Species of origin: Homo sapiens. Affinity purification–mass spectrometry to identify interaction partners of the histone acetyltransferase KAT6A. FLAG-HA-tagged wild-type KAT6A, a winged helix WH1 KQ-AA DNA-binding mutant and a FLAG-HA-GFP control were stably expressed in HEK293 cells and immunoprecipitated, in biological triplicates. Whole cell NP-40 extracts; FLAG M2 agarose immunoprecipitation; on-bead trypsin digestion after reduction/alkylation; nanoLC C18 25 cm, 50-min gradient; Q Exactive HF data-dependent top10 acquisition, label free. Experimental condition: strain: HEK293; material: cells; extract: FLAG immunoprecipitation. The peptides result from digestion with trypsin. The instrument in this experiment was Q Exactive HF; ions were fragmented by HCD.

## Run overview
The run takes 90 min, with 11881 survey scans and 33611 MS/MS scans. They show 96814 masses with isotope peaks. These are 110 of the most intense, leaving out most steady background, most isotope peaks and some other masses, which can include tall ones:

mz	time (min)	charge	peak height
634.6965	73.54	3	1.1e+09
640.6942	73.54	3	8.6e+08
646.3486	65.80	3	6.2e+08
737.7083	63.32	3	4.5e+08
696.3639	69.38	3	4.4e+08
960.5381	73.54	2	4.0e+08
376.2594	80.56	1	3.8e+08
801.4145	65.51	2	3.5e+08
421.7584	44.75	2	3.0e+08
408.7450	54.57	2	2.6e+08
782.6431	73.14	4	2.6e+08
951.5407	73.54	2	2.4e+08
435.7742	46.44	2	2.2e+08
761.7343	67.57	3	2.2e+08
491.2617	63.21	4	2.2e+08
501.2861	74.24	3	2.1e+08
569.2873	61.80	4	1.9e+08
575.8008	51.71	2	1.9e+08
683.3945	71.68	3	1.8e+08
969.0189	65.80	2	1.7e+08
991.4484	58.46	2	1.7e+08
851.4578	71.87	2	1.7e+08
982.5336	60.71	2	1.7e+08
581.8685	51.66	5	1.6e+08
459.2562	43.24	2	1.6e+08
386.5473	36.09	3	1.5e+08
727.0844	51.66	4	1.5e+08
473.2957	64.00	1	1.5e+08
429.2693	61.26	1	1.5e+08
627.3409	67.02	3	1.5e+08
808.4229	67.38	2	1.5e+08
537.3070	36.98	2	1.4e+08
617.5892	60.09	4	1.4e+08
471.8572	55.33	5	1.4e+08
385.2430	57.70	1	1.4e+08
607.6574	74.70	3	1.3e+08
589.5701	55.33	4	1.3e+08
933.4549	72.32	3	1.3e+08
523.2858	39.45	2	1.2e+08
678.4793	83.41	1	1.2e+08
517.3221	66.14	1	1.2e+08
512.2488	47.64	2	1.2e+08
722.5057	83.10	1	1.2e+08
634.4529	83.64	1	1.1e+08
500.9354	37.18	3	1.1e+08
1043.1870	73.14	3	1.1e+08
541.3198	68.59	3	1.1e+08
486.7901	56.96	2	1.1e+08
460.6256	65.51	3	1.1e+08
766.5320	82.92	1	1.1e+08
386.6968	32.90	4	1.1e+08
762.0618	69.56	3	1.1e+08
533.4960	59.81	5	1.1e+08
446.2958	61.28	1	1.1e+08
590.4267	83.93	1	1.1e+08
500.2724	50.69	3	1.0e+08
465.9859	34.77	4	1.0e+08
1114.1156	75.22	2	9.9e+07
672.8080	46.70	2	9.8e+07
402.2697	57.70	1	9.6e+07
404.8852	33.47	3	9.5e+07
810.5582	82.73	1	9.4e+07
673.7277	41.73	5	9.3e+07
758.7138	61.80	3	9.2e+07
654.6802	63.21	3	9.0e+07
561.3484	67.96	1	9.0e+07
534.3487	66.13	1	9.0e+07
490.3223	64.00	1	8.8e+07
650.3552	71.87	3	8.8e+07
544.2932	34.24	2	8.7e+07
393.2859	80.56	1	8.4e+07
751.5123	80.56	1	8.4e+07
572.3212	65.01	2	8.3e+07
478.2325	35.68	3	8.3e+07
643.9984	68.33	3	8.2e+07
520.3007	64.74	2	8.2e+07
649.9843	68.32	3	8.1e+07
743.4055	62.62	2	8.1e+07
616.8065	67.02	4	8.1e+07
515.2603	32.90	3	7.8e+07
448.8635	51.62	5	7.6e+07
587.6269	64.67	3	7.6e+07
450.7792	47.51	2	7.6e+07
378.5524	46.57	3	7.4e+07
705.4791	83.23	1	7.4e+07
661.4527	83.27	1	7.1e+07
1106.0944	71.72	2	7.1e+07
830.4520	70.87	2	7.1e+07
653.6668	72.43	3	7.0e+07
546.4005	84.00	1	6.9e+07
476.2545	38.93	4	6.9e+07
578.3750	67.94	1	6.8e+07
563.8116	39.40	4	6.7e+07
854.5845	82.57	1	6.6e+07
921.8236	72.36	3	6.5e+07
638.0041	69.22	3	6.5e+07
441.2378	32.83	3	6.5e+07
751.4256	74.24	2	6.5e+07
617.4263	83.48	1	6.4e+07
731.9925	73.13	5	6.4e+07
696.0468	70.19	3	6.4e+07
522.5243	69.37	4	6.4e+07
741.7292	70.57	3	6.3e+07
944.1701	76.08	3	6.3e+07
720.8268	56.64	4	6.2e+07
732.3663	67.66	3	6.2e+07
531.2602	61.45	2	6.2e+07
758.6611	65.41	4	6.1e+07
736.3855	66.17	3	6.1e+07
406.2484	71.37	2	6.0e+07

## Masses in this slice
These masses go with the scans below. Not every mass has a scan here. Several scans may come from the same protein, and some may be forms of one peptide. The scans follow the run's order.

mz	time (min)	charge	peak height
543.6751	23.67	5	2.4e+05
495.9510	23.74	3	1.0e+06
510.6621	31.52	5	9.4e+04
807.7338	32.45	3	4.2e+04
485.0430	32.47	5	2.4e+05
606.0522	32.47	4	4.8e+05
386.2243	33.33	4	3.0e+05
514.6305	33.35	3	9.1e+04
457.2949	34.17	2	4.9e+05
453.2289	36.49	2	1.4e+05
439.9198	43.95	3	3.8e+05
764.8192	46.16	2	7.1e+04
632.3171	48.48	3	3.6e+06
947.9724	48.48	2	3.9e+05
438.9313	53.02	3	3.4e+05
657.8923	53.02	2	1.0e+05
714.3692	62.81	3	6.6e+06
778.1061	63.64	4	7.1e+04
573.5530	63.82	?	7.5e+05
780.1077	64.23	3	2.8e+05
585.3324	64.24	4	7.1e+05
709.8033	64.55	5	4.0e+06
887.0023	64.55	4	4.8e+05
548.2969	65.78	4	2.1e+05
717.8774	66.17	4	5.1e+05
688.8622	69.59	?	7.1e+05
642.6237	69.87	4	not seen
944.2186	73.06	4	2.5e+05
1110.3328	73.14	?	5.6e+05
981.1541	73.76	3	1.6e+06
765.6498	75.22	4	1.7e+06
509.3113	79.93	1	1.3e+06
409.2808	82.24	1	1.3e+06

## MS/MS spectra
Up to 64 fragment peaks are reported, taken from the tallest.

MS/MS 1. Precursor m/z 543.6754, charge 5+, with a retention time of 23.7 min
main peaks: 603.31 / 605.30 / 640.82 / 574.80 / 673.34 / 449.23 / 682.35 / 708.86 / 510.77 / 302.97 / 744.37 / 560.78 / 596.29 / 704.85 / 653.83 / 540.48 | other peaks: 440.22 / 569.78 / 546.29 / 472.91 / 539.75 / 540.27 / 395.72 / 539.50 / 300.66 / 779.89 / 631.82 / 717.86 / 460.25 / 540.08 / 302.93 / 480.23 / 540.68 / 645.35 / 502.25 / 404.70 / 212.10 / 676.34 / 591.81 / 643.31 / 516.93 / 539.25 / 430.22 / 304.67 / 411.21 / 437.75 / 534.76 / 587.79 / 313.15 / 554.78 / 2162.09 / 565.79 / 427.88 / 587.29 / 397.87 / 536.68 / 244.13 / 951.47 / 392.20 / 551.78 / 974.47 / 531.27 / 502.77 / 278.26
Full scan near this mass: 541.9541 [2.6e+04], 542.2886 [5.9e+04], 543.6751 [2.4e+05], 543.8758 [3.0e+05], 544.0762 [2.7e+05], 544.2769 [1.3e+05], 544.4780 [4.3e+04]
Likeliest peptide: HRGEKEAAGTTAAAGTGGATEQPPRHR
Confidence: almost certain
Alternatives: none
Source protein: U4/U6.U5 tri-snRNP-associated protein 1 (SART1, O43290)
Fragment assignments: 244.13 is int(TAA), 304.67 is b5 2+, 395.72 is y6 2+, 404.70 is b7 2+, 440.22 is b8 2+, 460.25 is y7 2+, 480.23 is b4, 510.77 is y8 2+, 540.08 is precursor-H2O 5+, 540.27 is precursor-NH3 5+, 540.48 is precursor-NH3 5+ M+1, 540.68 is precursor-NH3 5+ M+2, 546.29 is y9 2+, 560.78 is b11-H2O 2+, 565.79 is y10-H2O 2+, 569.78 is b11 2+, 574.80 is y10 2+, 596.29 is b12-H2O 2+, 603.31 is y11 2+, 605.30 is b12 2+, 631.82 is b13-H2O 2+, 640.82 is b13 2+, 645.35 is y5-NH3, 653.83 is y12 2+, 673.34 is y13-H2O 2+, 676.34 is b14 2+, 682.35 is y13 2+, 704.85 is b15 2+, 708.86 is y14-H2O 2+, 717.86 is y14 2+, 744.37 is y15-H2O 2+, 779.89 is y16-H2O 2+

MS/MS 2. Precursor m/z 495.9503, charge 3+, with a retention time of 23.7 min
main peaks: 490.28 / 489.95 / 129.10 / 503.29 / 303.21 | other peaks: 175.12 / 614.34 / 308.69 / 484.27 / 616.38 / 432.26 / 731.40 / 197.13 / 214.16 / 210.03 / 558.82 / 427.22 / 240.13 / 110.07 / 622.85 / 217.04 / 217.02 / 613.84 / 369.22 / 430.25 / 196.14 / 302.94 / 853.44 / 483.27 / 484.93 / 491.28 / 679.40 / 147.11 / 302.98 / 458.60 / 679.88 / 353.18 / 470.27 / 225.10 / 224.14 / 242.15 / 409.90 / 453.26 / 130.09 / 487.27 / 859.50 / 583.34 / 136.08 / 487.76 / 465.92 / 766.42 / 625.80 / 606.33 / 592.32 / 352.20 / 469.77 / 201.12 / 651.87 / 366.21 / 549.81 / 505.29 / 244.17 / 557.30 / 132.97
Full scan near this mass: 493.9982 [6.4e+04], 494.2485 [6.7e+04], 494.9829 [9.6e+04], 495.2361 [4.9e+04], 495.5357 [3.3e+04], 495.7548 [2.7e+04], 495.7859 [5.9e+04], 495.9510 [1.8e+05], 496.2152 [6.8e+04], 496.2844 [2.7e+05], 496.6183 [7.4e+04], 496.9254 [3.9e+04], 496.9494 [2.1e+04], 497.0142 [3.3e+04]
Likeliest peptide: QLQKEKDLAEKR
Confidence: almost certain
Alternatives: none
Source protein: U4/U6.U5 tri-snRNP-associated protein 1 (SART1, O43290)
Fragment assignments: 175.12 is y1, 214.16 is a2, 224.14 is b2-H2O, 242.15 is b2, 303.21 is y2, 308.69 is y5 2+, 352.20 is b3-H2O, 353.18 is b3-NH3, 366.21 is y6 2+, 369.22 is b6-H2O 2+, 427.22 is b7-NH3 2+, 430.25 is y7 2+, 432.26 is y3, 453.26 is y11 3+, 483.27 is b8-H2O 2+, 489.95 is precursor-H2O 3+, 490.28 is precursor-NH3 3+, 503.29 is y4, 549.81 is y9-H2O 2+, 558.82 is y9 2+, 592.32 is b10 2+, 613.84 is y10-H2O 2+, 614.34 is y10-NH3 2+, 616.38 is y5, 622.85 is y10 2+, 679.40 is y11 2+, 731.40 is y6, 853.44 is b7-NH3, 859.50 is y7

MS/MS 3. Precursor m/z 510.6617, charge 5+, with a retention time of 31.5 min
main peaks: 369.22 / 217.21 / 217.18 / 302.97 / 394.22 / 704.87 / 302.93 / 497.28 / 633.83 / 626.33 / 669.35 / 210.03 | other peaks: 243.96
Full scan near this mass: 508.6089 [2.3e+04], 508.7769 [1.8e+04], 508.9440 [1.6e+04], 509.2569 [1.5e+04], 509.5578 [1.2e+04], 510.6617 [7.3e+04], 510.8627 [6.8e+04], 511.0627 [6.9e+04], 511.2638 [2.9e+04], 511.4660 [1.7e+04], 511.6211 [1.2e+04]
Likeliest peptide: KHRGEKEAAGTTAAAGTGGATEQPPR
Confidence: about even
Alternatives: none
Source protein: U4/U6.U5 tri-snRNP-associated protein 1 (SART1, O43290), if the peptide is right
Fragment assignments: 369.22 is y3, 497.28 is y4, 626.33 is y5, 633.83 is b12 2+, 669.35 is b13 2+, 704.87 is b14 2+

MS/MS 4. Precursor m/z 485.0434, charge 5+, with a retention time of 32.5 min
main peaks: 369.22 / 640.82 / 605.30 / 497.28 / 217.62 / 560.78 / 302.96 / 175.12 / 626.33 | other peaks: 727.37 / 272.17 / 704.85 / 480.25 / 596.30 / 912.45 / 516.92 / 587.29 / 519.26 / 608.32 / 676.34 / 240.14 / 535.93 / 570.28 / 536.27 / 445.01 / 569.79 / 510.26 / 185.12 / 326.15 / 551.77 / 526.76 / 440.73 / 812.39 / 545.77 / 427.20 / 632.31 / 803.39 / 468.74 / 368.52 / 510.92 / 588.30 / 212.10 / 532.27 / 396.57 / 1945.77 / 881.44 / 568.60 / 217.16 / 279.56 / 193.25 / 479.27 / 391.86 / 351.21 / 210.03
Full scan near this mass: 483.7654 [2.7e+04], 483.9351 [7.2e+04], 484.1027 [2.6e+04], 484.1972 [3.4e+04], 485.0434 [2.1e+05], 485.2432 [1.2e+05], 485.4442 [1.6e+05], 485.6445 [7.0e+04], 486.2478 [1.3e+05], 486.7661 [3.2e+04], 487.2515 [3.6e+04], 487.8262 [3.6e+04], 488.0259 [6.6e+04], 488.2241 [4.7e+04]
Against scan 1, this peptide measures about 293.16 Da lighter. The peaks in common include that scan's b11 2+, b12 2+, b13 2+, b14 2+ and b15 2+.
Likeliest peptide: HRGEKEAAGTTAAAGTGGATEQPPR
Confidence: almost certain
Alternatives: none
Source protein: U4/U6.U5 tri-snRNP-associated protein 1 (SART1, O43290)
Fragment assignments: 175.12 is y1, 185.12 is y3 2+, 272.17 is y2, 351.21 is y3-H2O, 369.22 is y3, 468.74 is b9 2+, 480.25 is y4-NH3, 497.28 is y4, 510.26 is b10-H2O 2+, 519.26 is b10 2+, 526.76 is y11-H2O 2+, 560.78 is b11-H2O 2+, 569.79 is b11 2+, 570.28 is b11 2+ M+1, 596.30 is b12-H2O 2+, 605.30 is b12 2+, 608.32 is b5, 626.33 is y5, 632.31 is b13-NH3 2+, 640.82 is b13 2+, 676.34 is b14 2+, 704.85 is b15 2+, 727.37 is y6, 803.39 is b18-H2O 2+, 812.39 is b18 2+, 912.45 is y9

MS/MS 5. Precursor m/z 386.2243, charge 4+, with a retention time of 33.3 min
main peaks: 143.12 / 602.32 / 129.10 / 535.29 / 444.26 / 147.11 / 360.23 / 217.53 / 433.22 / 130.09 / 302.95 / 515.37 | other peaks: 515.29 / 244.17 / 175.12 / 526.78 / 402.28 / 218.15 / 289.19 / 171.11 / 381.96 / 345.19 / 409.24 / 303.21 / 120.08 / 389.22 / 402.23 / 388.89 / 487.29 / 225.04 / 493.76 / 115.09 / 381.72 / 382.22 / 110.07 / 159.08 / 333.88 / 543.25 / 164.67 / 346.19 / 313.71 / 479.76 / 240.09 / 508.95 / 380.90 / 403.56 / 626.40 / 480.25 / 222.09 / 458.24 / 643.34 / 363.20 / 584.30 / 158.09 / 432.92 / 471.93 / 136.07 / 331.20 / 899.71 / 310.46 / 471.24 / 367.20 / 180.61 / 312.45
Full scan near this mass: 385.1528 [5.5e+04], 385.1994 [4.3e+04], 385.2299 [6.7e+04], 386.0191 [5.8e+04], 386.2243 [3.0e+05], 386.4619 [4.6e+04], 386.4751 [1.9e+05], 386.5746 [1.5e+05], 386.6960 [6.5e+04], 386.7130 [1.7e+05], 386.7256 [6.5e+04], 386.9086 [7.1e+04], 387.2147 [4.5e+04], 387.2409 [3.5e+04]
Likeliest peptide: QREELREKLAAAK
Confidence: almost certain
Alternatives: none
Source protein: U4/U6.U5 tri-snRNP-associated protein 1 (SART1, O43290)
Fragment assignments: 129.10 is y1-H2O, 130.09 is y1-NH3, 147.11 is y1, 180.61 is y4 2+, 218.15 is y2, 289.19 is y3, 333.88 is y9 3+, 360.23 is y4, 381.72 is precursor-H2O 4+, 381.96 is precursor-NH3 4+, 382.22 is precursor-NH3 4+ M+1, 471.24 is b7 2+, 526.78 is b8-NH3 2+, 535.29 is b8 2+, 543.25 is b4

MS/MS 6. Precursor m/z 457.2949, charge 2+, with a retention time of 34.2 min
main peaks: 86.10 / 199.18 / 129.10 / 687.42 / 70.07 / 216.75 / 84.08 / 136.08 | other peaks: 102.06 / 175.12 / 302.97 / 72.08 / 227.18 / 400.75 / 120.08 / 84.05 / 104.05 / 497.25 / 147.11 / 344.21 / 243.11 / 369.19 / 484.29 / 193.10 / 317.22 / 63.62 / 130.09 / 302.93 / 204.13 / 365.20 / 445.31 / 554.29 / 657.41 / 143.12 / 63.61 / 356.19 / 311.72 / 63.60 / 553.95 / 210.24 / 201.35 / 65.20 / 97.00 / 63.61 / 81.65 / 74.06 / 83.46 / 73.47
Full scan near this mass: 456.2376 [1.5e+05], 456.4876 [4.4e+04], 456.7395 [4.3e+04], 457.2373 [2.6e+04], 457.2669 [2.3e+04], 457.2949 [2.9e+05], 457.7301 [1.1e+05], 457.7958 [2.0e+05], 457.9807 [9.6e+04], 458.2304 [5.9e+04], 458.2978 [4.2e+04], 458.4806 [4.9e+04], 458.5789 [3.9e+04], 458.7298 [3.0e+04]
Likeliest peptide: LLNQKLGK
Confidence: almost certain
Alternatives: none
Source protein: U4/U6.U5 tri-snRNP-associated protein 1 (SART1, O43290)
Fragment assignments: 84.05 is imm Q-NH3, 84.08 is imm K-NH3, 86.10 is imm L/I, 129.10 is y1-H2O, 130.09 is y1-NH3, 147.11 is y1, 199.18 is a2, 204.13 is y2, 227.18 is b2, 243.11 is int(NQ), 317.22 is y3, 344.21 is y6 2+, 356.19 is int(LNQ), 400.75 is y7 2+, 445.31 is y4, 484.29 is int(LNQK), 687.42 is y6

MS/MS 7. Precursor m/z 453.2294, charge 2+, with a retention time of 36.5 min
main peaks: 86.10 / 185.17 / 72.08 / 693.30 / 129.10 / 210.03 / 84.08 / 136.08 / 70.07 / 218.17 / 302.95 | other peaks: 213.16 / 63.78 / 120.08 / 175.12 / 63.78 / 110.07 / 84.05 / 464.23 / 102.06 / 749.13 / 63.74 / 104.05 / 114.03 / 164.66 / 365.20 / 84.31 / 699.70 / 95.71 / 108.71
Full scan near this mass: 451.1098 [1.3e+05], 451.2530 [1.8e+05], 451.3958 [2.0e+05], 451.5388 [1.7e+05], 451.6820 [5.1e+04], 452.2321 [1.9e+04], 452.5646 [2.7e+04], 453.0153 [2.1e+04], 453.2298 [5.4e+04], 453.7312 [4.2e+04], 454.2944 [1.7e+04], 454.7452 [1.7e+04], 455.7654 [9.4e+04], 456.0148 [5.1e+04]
Likeliest peptide: VLGGDSAMR
Confidence: about even
Alternatives: none
Source protein: Phosphorylated adapter RNA export protein (PHAX, Q9H814), if the peptide is right
Fragment assignments: 72.08 is imm V, 86.10 is imm L/I, 104.05 is imm M, 175.12 is y1, 185.17 is a2, 213.16 is b2, 464.23 is y4, 693.30 is y7

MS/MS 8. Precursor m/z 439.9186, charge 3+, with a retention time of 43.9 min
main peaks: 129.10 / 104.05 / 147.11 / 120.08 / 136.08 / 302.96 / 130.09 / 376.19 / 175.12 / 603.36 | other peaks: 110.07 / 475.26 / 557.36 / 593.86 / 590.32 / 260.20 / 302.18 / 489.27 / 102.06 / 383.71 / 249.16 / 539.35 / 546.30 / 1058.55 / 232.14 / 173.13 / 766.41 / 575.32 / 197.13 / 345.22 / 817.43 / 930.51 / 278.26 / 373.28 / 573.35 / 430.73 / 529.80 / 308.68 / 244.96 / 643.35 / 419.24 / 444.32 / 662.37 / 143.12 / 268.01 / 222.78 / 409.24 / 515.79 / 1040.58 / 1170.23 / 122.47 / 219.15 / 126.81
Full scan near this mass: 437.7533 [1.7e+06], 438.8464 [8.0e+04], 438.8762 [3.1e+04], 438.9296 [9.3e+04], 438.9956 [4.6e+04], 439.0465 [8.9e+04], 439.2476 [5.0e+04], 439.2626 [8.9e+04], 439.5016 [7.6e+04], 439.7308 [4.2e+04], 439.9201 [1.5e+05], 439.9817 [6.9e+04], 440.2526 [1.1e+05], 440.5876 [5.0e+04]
Likeliest peptide: MKKLDEEALLK
Confidence: almost certain
Alternatives: none
Source protein: U4/U6.U5 tri-snRNP-associated protein 1 (SART1, O43290)
Fragment assignments: 102.06 is imm E, 104.05 is imm M, 129.10 is y1-H2O, 130.09 is y1-NH3, 147.11 is y1, 260.20 is y2, 308.68 is b5 2+, 373.28 is y3, 444.32 is y4, 529.80 is y9 2+, 573.35 is y5, 593.86 is y10 2+, 817.43 is y7, 930.51 is y8, 1040.58 is y9-H2O, 1058.55 is b9

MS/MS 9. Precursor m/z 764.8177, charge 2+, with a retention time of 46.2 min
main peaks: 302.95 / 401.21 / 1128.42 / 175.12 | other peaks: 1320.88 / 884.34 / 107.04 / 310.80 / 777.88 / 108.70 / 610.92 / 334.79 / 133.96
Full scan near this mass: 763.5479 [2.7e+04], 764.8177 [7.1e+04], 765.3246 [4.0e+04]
Likeliest peptide: [Gln->pyro-Glu]-QRGWEEDEDPER
Confidence: highly likely
Alternatives: none
Source protein: U4/U6.U5 tri-snRNP-associated protein 1 (SART1, O43290)
Fragment assignments: 175.12 is y1, 401.21 is y3, 884.34 is b7, 1128.42 is b9

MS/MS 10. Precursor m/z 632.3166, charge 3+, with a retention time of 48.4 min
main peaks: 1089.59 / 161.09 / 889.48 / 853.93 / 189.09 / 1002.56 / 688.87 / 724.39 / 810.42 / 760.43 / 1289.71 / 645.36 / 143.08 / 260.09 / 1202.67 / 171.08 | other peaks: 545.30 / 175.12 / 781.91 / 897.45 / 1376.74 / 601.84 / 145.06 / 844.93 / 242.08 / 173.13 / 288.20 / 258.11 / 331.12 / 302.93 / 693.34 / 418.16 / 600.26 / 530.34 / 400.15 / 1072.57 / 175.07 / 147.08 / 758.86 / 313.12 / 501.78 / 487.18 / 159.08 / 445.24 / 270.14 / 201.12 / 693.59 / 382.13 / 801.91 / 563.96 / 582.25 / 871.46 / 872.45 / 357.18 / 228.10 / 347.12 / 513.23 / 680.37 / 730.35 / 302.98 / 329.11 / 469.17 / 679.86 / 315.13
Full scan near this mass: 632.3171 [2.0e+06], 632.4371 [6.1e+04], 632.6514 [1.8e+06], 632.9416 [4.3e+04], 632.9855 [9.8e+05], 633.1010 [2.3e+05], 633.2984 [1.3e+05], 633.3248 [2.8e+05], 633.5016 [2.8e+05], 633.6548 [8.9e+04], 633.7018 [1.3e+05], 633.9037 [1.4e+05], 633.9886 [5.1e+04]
Likeliest peptide: TSSGDASSLSIEETNKLR
Confidence: almost certain
Alternatives: none
Source protein: U4/U6.U5 tri-snRNP-associated protein 1 (SART1, O43290)
Fragment assignments: 145.06 is int(SG), 147.08 is int(SS-CO), 159.08 is int(AS), 161.09 is a2, 171.08 is b2-H2O, 173.13 is int(SL-CO), 175.07 is int(SS), 175.12 is y1, 189.09 is b2, 201.12 is int(SL), 242.08 is int(SGD-H2O), 258.11 is b3-H2O, 260.09 is int(SGD), 288.20 is y2, 315.13 is b4-H2O, 331.12 is int(SGDA), 347.12 is int(SSGD), 445.24 is y7 2+, 501.78 is y8 2+, 530.34 is y4, 545.30 is y9 2+, 601.84 is y10 2+, 645.36 is y11 2+, 679.86 is y12-H2O 2+, 680.37 is y12-NH3 2+, 688.87 is y12 2+, 724.39 is y13 2+, 760.43 is y6, 781.91 is y14 2+, 810.42 is y15 2+, 844.93 is y16-H2O 2+, 853.93 is y16 2+, 871.46 is y7-H2O, 872.45 is y7-NH3, 889.48 is y7, 897.45 is y17 2+, 1002.56 is y8, 1072.57 is y9-NH3, 1089.59 is y9, 1202.67 is y10, 1289.71 is y11, 1376.74 is y12

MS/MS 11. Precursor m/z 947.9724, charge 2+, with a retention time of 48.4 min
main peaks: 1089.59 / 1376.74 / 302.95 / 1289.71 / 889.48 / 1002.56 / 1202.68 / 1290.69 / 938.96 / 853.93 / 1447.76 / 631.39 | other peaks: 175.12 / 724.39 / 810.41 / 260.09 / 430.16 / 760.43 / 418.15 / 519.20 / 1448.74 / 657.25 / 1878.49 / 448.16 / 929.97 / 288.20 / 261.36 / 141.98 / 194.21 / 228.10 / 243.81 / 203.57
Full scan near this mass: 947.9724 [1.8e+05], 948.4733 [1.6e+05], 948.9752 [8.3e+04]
Same neutral mass as scan 10, in a different charge state and at about the same time. Shared peaks include that scan's y8, y9, y10, y11, y12, y13 2+, y15 2+ and y16 2+.
Likeliest peptide: TSSGDASSLSIEETNKLR
Confidence: almost certain
Alternatives: none
Source protein: U4/U6.U5 tri-snRNP-associated protein 1 (SART1, O43290)
Fragment assignments: 175.12 is y1, 260.09 is int(SGD), 288.20 is y2, 430.16 is b5-H2O, 448.16 is b5, 519.20 is b6, 631.39 is y5, 724.39 is y13 2+, 760.43 is y6, 810.41 is y15 2+, 853.93 is y16 2+, 889.48 is y7, 938.96 is precursor-H2O 2+, 1002.56 is y8, 1089.59 is y9, 1202.68 is y10, 1289.71 is y11, 1376.74 is y12, 1447.76 is y13

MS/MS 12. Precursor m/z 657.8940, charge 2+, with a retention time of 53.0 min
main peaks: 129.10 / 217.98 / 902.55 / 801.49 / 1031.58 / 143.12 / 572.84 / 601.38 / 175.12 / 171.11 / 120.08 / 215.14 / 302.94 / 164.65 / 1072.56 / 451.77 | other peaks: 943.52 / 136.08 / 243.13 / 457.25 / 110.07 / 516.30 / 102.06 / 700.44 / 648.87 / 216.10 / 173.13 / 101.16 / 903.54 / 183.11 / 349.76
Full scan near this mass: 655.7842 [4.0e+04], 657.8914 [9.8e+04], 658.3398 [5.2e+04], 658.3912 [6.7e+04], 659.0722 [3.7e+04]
Likeliest peptide: GLLETTVQKVAR
Confidence: almost certain
Alternatives: none
Source protein: U4/U6.U5 tri-snRNP-associated protein 1 (SART1, O43290)
Fragment assignments: 102.06 is imm E, 143.12 is a2, 171.11 is b2, 175.12 is y1, 215.14 is int(LE-CO), 243.13 is int(LE), 451.77 is y8 2+, 516.30 is y9 2+, 572.84 is y10 2+, 601.38 is y5, 648.87 is precursor-H2O 2+, 700.44 is y6, 801.49 is y7, 902.55 is y8, 1031.58 is y9

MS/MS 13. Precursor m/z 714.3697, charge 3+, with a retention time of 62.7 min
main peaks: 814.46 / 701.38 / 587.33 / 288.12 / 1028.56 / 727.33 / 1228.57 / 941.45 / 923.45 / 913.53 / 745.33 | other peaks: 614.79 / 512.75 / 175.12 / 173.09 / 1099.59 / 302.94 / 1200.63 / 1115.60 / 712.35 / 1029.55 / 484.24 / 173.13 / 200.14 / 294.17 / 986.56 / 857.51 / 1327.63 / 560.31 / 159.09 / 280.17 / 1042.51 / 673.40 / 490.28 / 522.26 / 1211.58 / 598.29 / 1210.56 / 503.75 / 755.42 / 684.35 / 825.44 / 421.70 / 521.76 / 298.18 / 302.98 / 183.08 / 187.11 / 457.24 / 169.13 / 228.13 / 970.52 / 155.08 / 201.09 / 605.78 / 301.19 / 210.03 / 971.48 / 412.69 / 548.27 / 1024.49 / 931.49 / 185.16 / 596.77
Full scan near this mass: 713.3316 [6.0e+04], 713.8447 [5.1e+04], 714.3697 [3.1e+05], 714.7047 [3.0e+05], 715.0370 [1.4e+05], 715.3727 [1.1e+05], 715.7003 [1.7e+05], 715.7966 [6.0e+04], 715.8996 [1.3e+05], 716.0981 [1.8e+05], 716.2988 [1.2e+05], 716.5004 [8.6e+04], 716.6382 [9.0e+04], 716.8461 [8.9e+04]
Likeliest peptide: EAGTKEEPVTADVINPMALR
Confidence: almost certain
Alternatives: none
Source protein: U4/U6.U5 tri-snRNP-associated protein 1 (SART1, O43290)
Fragment assignments: 173.09 is a2, 175.12 is y1, 183.08 is b2-H2O, 200.14 is int(IN-CO), 201.09 is b2, 228.13 is int(IN), 280.17 is int(PVT-H2O), 288.12 is int(TAD), 294.17 is y5 2+, 298.18 is int(PVT), 412.69 is b8-H2O 2+, 421.70 is b8 2+, 484.24 is int(KEEP), 490.28 is y4, 512.75 is b10-H2O 2+, 521.76 is b10 2+, 522.26 is b10 2+ M+1, 548.27 is b11-H2O 2+, 587.33 is y5, 598.29 is b6-H2O, 605.78 is b12-H2O 2+, 614.79 is b12 2+, 684.35 is y6-NH3, 701.38 is y6, 712.35 is b14-NH3 2+, 727.33 is b7-H2O, 745.33 is b7, 814.46 is y7, 913.53 is y8, 923.45 is b9-H2O, 941.45 is b9, 1024.49 is b10-H2O, 1028.56 is y9, 1042.51 is b10, 1099.59 is y10, 1200.63 is y11, 1210.56 is b12-H2O, 1228.57 is b12, 1327.63 is b13

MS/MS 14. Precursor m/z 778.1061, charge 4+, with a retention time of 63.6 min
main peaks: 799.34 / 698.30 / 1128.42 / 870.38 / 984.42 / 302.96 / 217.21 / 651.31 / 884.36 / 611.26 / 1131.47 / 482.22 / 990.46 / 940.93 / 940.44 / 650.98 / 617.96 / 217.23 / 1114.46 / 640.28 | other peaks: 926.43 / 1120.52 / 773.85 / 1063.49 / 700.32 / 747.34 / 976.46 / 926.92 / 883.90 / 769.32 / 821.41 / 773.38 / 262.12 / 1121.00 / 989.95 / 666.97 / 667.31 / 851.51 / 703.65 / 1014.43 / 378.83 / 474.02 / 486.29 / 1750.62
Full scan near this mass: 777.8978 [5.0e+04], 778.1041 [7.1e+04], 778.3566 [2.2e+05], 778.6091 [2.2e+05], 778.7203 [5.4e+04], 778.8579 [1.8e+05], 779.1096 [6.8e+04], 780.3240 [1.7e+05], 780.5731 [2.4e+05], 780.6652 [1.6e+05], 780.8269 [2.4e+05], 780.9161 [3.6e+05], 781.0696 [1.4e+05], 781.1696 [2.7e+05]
Likeliest peptide: [Gln->pyro-Glu]-QRGWEEDEDPERKGAIVFNATSEFC[Carbamidomethyl]R
Confidence: almost certain
Alternatives: none
Source protein: U4/U6.U5 tri-snRNP-associated protein 1 (SART1, O43290)
Fragment assignments: 262.12 is int(FN), 482.22 is y3, 611.26 is y4, 640.28 is b5, 698.30 is y5, 747.34 is b19 3+, 769.32 is b6, 773.85 is precursor-NH3 4+, 799.34 is y6, 870.38 is y7, 883.90 is b15 2+, 884.36 is b7, 940.44 is b16 2+, 984.42 is y8, 989.95 is b17 2+, 1063.49 is b18 2+, 1114.46 is y9-NH3, 1120.52 is b19 2+, 1128.42 is b9, 1131.47 is y9

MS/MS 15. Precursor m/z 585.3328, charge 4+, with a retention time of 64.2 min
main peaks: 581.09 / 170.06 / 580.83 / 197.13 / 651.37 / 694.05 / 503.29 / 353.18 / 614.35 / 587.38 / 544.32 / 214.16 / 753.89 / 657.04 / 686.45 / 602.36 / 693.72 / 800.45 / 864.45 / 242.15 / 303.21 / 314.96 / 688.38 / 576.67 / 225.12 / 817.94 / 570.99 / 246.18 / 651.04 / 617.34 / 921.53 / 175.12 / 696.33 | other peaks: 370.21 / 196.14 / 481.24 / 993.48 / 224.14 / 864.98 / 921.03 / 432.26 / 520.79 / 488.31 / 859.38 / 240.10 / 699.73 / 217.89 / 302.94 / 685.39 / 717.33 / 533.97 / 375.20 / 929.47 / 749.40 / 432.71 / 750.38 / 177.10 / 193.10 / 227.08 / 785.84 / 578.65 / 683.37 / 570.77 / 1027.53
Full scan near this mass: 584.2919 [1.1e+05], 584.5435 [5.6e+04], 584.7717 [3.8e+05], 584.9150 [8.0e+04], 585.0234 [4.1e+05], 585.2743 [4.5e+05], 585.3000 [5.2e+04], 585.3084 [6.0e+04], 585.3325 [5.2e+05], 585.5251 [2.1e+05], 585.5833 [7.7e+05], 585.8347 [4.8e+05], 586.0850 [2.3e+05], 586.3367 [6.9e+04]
Likeliest peptide: QLQQLQQLRDSGEKVVEIVK
Confidence: almost certain
Alternatives: none
Source protein: U4/U6.U5 tri-snRNP-associated protein 1 (SART1, O43290)
Fragment assignments: 214.16 is a2, 224.14 is b2-H2O, 225.12 is b2-NH3, 242.15 is b2, 246.18 is y2, 353.18 is b3-NH3, 370.21 is b3, 481.24 is b4-NH3, 488.31 is y4, 533.97 is y14 3+, 544.32 is y10 2+, 576.67 is y15 3+, 580.83 is precursor-H2O 4+, 581.09 is precursor-NH3 4+, 587.38 is y5, 614.35 is y16 3+, 617.34 is b10-H2O 2+, 657.04 is y17 3+, 686.45 is y6, 699.73 is y18 3+, 753.89 is b13-H2O 2+, 800.45 is y14 2+, 817.94 is b14-H2O 2+, 921.03 is y16 2+, 921.53 is y16 2+ M+1

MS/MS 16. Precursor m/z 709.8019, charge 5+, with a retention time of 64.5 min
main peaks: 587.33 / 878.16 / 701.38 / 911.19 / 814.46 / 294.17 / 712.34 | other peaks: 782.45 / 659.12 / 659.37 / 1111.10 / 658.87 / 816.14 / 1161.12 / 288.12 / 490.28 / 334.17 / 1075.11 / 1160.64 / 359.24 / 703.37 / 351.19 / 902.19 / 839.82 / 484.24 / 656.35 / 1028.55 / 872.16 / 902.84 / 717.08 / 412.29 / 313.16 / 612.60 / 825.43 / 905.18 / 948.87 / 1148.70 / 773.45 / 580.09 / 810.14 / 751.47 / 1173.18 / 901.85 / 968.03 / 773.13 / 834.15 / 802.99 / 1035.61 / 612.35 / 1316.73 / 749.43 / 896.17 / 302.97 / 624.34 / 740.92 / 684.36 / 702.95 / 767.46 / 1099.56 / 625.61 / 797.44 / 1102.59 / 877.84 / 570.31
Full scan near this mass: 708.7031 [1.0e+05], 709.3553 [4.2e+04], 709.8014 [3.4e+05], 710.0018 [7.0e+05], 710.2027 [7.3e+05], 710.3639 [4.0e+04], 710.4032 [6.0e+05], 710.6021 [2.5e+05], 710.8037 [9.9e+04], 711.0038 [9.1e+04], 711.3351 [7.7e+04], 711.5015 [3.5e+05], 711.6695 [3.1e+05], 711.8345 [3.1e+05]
Compared with scan 13, this peptide measures about 1403.89 Da heavier. Recurring here: scan 13's y4, y5, y5 2+, y6, y7 and y9. Shifted by that mass, divided by the ion's charge: scan 13's b12 2+ to 1316.73 (b25 2+ here).
Likeliest peptide: LGLKPLEVNAIKKEAGTKEEPVTADVINPMALR
Confidence: almost certain
Alternatives: none
Source protein: U4/U6.U5 tri-snRNP-associated protein 1 (SART1, O43290)
Fragment assignments: 288.12 is int(TAD), 294.17 is y5 2+, 351.19 is y6 2+, 359.24 is y3, 412.29 is b4, 484.24 is int(KEEP), 490.28 is y4, 570.31 is y5-NH3, 587.33 is y5, 624.34 is int(PLEVNA), 684.36 is y6-NH3, 701.38 is y6, 702.95 is b13 2+, 717.08 is b20 3+, 749.43 is b21 3+, 751.47 is b7, 767.46 is b14 2+, 782.45 is b22 3+, 797.44 is y7-NH3, 802.99 is b15 2+, 814.46 is y7, 816.14 is b23 3+, 839.82 is b24 3+, 878.16 is b25 3+, 911.19 is b26 3+, 948.87 is b27 3+, 1028.55 is y9, 1035.61 is b10, 1075.11 is b20 2+, 1148.70 is b11, 1173.18 is b22 2+, 1316.73 is b25 2+

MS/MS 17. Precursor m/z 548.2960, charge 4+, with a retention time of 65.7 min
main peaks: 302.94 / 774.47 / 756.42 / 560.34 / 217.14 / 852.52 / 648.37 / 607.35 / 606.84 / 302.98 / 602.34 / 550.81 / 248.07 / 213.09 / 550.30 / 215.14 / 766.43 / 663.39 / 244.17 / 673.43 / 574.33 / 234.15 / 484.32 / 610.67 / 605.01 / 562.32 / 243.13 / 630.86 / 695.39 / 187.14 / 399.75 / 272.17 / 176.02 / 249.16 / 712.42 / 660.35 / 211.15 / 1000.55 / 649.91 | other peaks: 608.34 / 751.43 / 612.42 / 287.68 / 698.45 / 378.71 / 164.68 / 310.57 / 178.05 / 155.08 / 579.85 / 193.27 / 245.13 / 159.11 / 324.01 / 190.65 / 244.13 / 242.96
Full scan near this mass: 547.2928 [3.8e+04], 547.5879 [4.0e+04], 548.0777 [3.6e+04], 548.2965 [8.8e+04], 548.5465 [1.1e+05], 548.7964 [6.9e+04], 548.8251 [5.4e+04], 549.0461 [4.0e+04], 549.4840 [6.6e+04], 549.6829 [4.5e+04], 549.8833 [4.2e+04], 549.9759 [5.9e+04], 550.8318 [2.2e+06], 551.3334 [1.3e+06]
Likeliest peptide: SC[Carbamidomethyl]LEQAKLLFSDGEKVIPR
Confidence: almost certain
Alternatives: none
Source protein: Deoxynucleotidyltransferase terminal-interacting protein 1 (DNTTIP1, Q9H147)
Fragment assignments: 248.07 is b2, 272.17 is y2, 399.75 is y7 2+, 484.32 is y4, 610.67 is y16 3+, 612.42 is y5, 630.86 is y11 2+, 648.37 is y17 3+, 751.43 is y13 2+, 1000.55 is y9
Probable second peptide in the scan: AFRNIPGITLLNVSK/3 at m/z 548.33, with 234.15 is y2, 560.34 is y5, 602.34 is b5, 673.43 is y6, 756.42 is b7, 774.47 is y7

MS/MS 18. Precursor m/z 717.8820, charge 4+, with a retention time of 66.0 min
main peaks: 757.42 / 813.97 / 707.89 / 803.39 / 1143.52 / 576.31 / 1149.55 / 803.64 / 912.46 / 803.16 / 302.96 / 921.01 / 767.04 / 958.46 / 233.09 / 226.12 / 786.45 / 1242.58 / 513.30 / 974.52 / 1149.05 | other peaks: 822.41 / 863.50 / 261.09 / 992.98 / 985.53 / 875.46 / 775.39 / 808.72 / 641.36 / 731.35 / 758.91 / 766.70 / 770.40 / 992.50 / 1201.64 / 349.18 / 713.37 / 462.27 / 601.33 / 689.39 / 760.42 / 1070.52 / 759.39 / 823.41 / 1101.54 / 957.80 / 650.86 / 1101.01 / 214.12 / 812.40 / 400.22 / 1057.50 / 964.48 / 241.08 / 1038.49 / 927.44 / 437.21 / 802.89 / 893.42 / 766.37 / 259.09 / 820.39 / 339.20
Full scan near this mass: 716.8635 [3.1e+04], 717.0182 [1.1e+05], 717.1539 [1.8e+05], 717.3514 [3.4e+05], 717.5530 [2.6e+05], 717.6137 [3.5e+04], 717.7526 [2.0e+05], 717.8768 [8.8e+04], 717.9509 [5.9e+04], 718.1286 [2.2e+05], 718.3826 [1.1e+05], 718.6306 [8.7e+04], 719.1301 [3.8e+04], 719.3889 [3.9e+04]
Likeliest peptide: DKGVLQEEEDVLVNVNLVDKERAEK
Confidence: almost certain
Alternatives: none
Source protein: U4/U6.U5 tri-snRNP-associated protein 1 (SART1, O43290)
Fragment assignments: 214.12 is int(VN), 226.12 is b2-H2O, 241.08 is int(EE-H2O), 259.09 is int(EE), 400.22 is b4, 513.30 is b5, 601.33 is y10 2+, 641.36 is b6, 650.86 is y11 2+, 707.89 is y12 2+, 713.37 is precursor-H2O 4+, 757.42 is y13 2+, 770.40 is b7, 813.97 is y14 2+, 863.50 is y15 2+, 875.46 is y7, 921.01 is y16 2+, 974.52 is y8, 985.53 is y17 2+, 1143.52 is b10, 1201.64 is y10, 1242.58 is b11
Probable second peptide in the scan: EMLPGALHGELHPSEGPWGAPREDMTPLNLSSR/5 at m/z 717.15, with 261.09 is b2, 349.18 is y3, 462.27 is y4, 576.31 is y5, 689.39 is y6, 786.45 is y7

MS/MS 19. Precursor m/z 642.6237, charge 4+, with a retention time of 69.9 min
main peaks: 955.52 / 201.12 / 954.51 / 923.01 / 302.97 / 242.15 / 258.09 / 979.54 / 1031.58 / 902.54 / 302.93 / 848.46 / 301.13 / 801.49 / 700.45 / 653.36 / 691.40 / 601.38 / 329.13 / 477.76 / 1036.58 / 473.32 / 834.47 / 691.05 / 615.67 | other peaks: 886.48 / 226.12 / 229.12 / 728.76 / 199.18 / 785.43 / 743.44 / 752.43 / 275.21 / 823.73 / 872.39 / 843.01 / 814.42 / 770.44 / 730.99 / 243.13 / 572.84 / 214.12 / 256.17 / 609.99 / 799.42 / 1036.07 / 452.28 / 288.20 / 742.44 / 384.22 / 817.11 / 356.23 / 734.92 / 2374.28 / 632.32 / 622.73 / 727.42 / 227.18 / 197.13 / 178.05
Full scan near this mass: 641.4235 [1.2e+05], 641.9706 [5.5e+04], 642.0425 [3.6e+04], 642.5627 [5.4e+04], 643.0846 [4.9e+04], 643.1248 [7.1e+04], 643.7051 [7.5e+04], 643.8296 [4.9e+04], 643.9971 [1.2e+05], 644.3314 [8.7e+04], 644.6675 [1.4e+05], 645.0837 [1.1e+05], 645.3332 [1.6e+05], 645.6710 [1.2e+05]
Against scan 12, the neutral mass is about 1252.69 Da heavier. Shared peaks include that scan's y5, y6, y7, y8, y9 and y10 2+.
Likeliest peptide: GLAAALLLC[Carbamidomethyl]QNKGLLETTVQKVAR
Confidence: almost certain
Alternatives: none
Source protein: U4/U6.U5 tri-snRNP-associated protein 1 (SART1, O43290)
Fragment assignments: 214.12 is int(AAA), 242.15 is b3, 256.17 is int(LAA), 356.23 is a5, 384.22 is b5, 473.32 is y4, 572.84 is y10 2+, 601.38 is y5, 615.67 is y16 3+, 653.36 is y17 3+, 691.05 is y18 3+, 700.45 is y6, 728.76 is y19 3+, 752.43 is y20 3+, 770.44 is y14-NH3 2+, 801.49 is y7, 834.47 is y15-NH3 2+, 843.01 is y15 2+, 902.54 is y8, 923.01 is y16 2+, 979.54 is y17 2+, 1031.58 is y9, 1036.07 is y18 2+

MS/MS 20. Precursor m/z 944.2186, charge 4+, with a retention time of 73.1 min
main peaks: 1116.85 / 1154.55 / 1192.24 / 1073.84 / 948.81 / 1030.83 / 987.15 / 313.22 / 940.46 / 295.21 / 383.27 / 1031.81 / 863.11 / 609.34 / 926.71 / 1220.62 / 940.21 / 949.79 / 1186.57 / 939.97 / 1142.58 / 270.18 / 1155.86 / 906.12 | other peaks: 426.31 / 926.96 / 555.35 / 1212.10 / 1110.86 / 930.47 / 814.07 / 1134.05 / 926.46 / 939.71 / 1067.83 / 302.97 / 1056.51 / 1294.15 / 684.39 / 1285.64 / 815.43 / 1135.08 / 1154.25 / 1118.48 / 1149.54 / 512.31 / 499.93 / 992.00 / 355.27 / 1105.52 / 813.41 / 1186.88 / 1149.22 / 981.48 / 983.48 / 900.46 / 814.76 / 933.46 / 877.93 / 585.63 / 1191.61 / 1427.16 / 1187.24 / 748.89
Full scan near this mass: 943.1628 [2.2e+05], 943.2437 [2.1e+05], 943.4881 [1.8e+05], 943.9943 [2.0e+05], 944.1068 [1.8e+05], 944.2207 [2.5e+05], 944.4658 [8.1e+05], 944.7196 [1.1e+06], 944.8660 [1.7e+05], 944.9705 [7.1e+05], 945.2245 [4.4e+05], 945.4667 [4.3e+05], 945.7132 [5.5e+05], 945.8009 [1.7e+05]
Likeliest peptide: AKLLEEMDQEFGVSTLVEEEFGQRRQDLYSAR
Confidence: almost certain
Alternatives: none
Source protein: U4/U6.U5 tri-snRNP-associated protein 1 (SART1, O43290)
Fragment assignments: 295.21 is b3-H2O, 313.22 is b3, 355.27 is int(KLL), 426.31 is b4, 555.35 is b5, 585.63 is y14 3+, 609.34 is y5, 684.39 is b6, 748.89 is y12 2+, 813.41 is y13 2+, 814.07 is y21 3+, 815.43 is b7, 863.11 is y22 3+, 877.93 is y14 2+, 906.12 is y23 3+, 926.46 is y31 4+, 926.71 is y31 4+ M+1, 926.96 is y31 4+ M+2, 930.47 is b8, 933.46 is y15-H2O 2+, 939.71 is precursor-H2O 4+, 939.97 is precursor-NH3 4+, 940.21 is precursor-NH3 4+ M+1, 940.46 is precursor-NH3 4+ M+2, 948.81 is y24 3+, 983.48 is y16-NH3 2+, 987.15 is y25 3+, 992.00 is y16 2+, 1030.83 is y26 3+, 1073.84 is y27 3+, 1116.85 is y28 3+, 1134.05 is y19-NH3 2+, 1142.58 is y19 2+, 1154.55 is y29 3+, 1192.24 is y30 3+, 1212.10 is y21-NH3 2+, 1220.62 is y21 2+, 1285.64 is y22-NH3 2+, 1294.15 is y22 2+

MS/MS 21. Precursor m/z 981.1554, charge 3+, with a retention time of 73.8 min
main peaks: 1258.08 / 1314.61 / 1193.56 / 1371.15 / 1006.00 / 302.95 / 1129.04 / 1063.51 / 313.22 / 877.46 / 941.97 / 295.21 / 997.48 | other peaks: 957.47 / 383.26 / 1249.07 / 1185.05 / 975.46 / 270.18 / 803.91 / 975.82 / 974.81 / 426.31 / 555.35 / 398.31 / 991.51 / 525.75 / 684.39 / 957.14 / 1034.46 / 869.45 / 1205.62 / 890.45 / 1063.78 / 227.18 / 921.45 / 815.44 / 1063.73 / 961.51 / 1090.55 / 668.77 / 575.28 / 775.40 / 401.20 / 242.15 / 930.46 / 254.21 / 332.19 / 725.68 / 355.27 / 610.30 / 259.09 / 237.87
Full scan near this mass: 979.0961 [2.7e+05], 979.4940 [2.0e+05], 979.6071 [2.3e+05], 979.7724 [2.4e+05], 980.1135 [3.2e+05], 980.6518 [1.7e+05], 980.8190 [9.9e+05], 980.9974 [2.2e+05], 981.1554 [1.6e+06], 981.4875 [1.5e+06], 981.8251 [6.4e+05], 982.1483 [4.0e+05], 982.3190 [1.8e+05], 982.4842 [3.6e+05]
Likeliest peptide: AKLLEEMDQEFGVSTLVEEEFGQRR at M+1
Confidence: almost certain
Alternatives: none
Source protein: U4/U6.U5 tri-snRNP-associated protein 1 (SART1, O43290)
Fragment assignments: 227.18 is int(LL), 259.09 is int(EE), 295.21 is b3-H2O, 313.22 is b3, 332.19 is y5 2+, 355.27 is int(KLL), 398.31 is a4, 426.31 is b4, 525.75 is y8 2+, 555.35 is b5, 575.28 is y9 2+, 684.39 is b6, 775.40 is y13 2+, 803.91 is y14 2+, 815.44 is b7, 877.46 is y15 2+, 921.45 is y7, 930.46 is b8, 941.97 is y16 2+, 957.14 is y24 3+, 974.81 is precursor-H2O 3+, 997.48 is y17-NH3 2+, 1006.00 is y17 2+, 1063.51 is y18 2+, 1129.04 is y19 2+, 1185.05 is y20-NH3 2+, 1193.56 is y20 2+, 1249.07 is y21-H2O 2+, 1258.08 is y21 2+, 1314.61 is y22 2+, 1371.15 is y23 2+

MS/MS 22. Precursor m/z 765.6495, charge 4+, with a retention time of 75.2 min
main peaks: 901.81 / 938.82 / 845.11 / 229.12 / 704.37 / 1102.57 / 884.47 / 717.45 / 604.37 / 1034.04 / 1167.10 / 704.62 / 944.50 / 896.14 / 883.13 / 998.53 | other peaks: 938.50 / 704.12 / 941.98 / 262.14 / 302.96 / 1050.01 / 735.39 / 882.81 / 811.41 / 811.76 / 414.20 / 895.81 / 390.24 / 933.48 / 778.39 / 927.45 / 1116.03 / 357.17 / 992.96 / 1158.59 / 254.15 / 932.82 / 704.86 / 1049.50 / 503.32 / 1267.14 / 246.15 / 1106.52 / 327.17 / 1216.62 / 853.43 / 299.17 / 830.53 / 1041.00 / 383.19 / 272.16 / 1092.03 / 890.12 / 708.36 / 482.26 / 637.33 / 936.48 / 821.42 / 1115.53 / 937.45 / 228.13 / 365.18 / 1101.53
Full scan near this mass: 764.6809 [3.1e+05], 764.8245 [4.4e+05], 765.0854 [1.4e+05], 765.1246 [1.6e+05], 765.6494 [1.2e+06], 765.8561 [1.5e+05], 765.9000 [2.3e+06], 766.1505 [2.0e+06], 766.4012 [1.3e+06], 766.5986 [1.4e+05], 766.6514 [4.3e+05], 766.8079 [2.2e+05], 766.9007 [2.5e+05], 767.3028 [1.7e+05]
Likeliest peptide: DLQGLTVEHAIDSFREGETMILTLKDK
Confidence: almost certain
Alternatives: none
Source protein: U4/U6.U5 tri-snRNP-associated protein 1 (SART1, O43290)
Fragment assignments: 229.12 is b2, 254.15 is int(GLT-H2O), 262.14 is y2, 272.16 is int(GLT), 299.17 is int(LQG), 357.17 is b3, 390.24 is y3, 414.20 is b4, 503.32 is y4, 604.37 is y5, 717.45 is y6, 735.39 is y19 3+, 778.39 is y20 3+, 811.41 is y21 3+, 830.53 is y7, 845.11 is y22 3+, 882.81 is y23 3+, 884.47 is y15 2+, 901.81 is y24 3+, 933.48 is b25 3+, 941.98 is y16 2+, 944.50 is y25 3+, 998.53 is y17 2+, 1034.04 is y18 2+, 1041.00 is b19-H2O 2+, 1050.01 is b19 2+, 1102.57 is y19 2+, 1106.52 is b20-H2O 2+, 1115.53 is b20 2+, 1116.03 is b20 2+ M+1, 1158.59 is y20-NH3 2+, 1167.10 is y20 2+, 1216.62 is y21 2+, 1267.14 is y22 2+

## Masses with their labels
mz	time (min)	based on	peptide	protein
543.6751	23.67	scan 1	HRGEKEAAGTTAAAGTGGATEQPPRHR	SART1
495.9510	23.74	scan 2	QLQKEKDLAEKR	SART1
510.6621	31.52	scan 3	KHRGEKEAAGTTAAAGTGGATEQPPR (uncertain)	SART1, if the peptide is right
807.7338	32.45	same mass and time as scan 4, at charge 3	HRGEKEAAGTTAAAGTGGATEQPPR	SART1
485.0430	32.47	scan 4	HRGEKEAAGTTAAAGTGGATEQPPR	SART1
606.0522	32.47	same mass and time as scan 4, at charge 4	HRGEKEAAGTTAAAGTGGATEQPPR	SART1
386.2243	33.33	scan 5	QREELREKLAAAK	SART1
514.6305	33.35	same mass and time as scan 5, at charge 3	QREELREKLAAAK	SART1
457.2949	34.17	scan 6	LLNQKLGK	SART1
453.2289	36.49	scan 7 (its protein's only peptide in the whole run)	VLGGDSAMR (uncertain)	PHAX, if the peptide is right (rests on one peptide)
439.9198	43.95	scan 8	MKKLDEEALLK	SART1
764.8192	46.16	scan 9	[Gln->pyro-Glu]-QRGWEEDEDPER	SART1
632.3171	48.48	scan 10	TSSGDASSLSIEETNKLR	SART1
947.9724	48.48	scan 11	TSSGDASSLSIEETNKLR	SART1
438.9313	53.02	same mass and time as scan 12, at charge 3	GLLETTVQKVAR	SART1
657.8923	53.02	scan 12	GLLETTVQKVAR	SART1
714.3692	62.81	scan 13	EAGTKEEPVTADVINPMALR	SART1
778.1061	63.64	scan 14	[Gln->pyro-Glu]-QRGWEEDEDPERKGAIVFNATSEFC[Carbamidomethyl]R	SART1
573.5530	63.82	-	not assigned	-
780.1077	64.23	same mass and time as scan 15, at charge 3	QLQQLQQLRDSGEKVVEIVK	SART1
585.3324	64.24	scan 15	QLQQLQQLRDSGEKVVEIVK	SART1
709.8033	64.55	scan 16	LGLKPLEVNAIKKEAGTKEEPVTADVINPMALR	SART1
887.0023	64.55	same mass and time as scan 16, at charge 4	LGLKPLEVNAIKKEAGTKEEPVTADVINPMALR	SART1
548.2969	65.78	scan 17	SC[Carbamidomethyl]LEQAKLLFSDGEKVIPR	DNTTIP1
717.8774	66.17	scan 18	DKGVLQEEEDVLVNVNLVDKERAEK	SART1
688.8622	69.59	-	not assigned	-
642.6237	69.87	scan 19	GLAAALLLC[Carbamidomethyl]QNKGLLETTVQKVAR	SART1
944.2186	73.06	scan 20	AKLLEEMDQEFGVSTLVEEEFGQRRQDLYSAR	SART1
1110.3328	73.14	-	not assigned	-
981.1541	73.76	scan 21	AKLLEEMDQEFGVSTLVEEEFGQRR at M+1	SART1
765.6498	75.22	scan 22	DLQGLTVEHAIDSFREGETMILTLKDK	SART1
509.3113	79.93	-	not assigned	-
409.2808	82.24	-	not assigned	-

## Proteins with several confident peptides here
- Scans 1, 2, 4, 5, 6, 8, 9, 10, 11, 12, 13, 14, 15, 16, 18, 19, 20, 21 and 22: 18 peptides of U4/U6.U5 tri-snRNP-associated protein 1 (SART1, O43290). These scans cover residues 7-33, 110-127, 130-175, 179-186, 209-302, 511-530, 536-561, 637-660 and 747-757 of its 800 residues. Scan 3 may belong here too.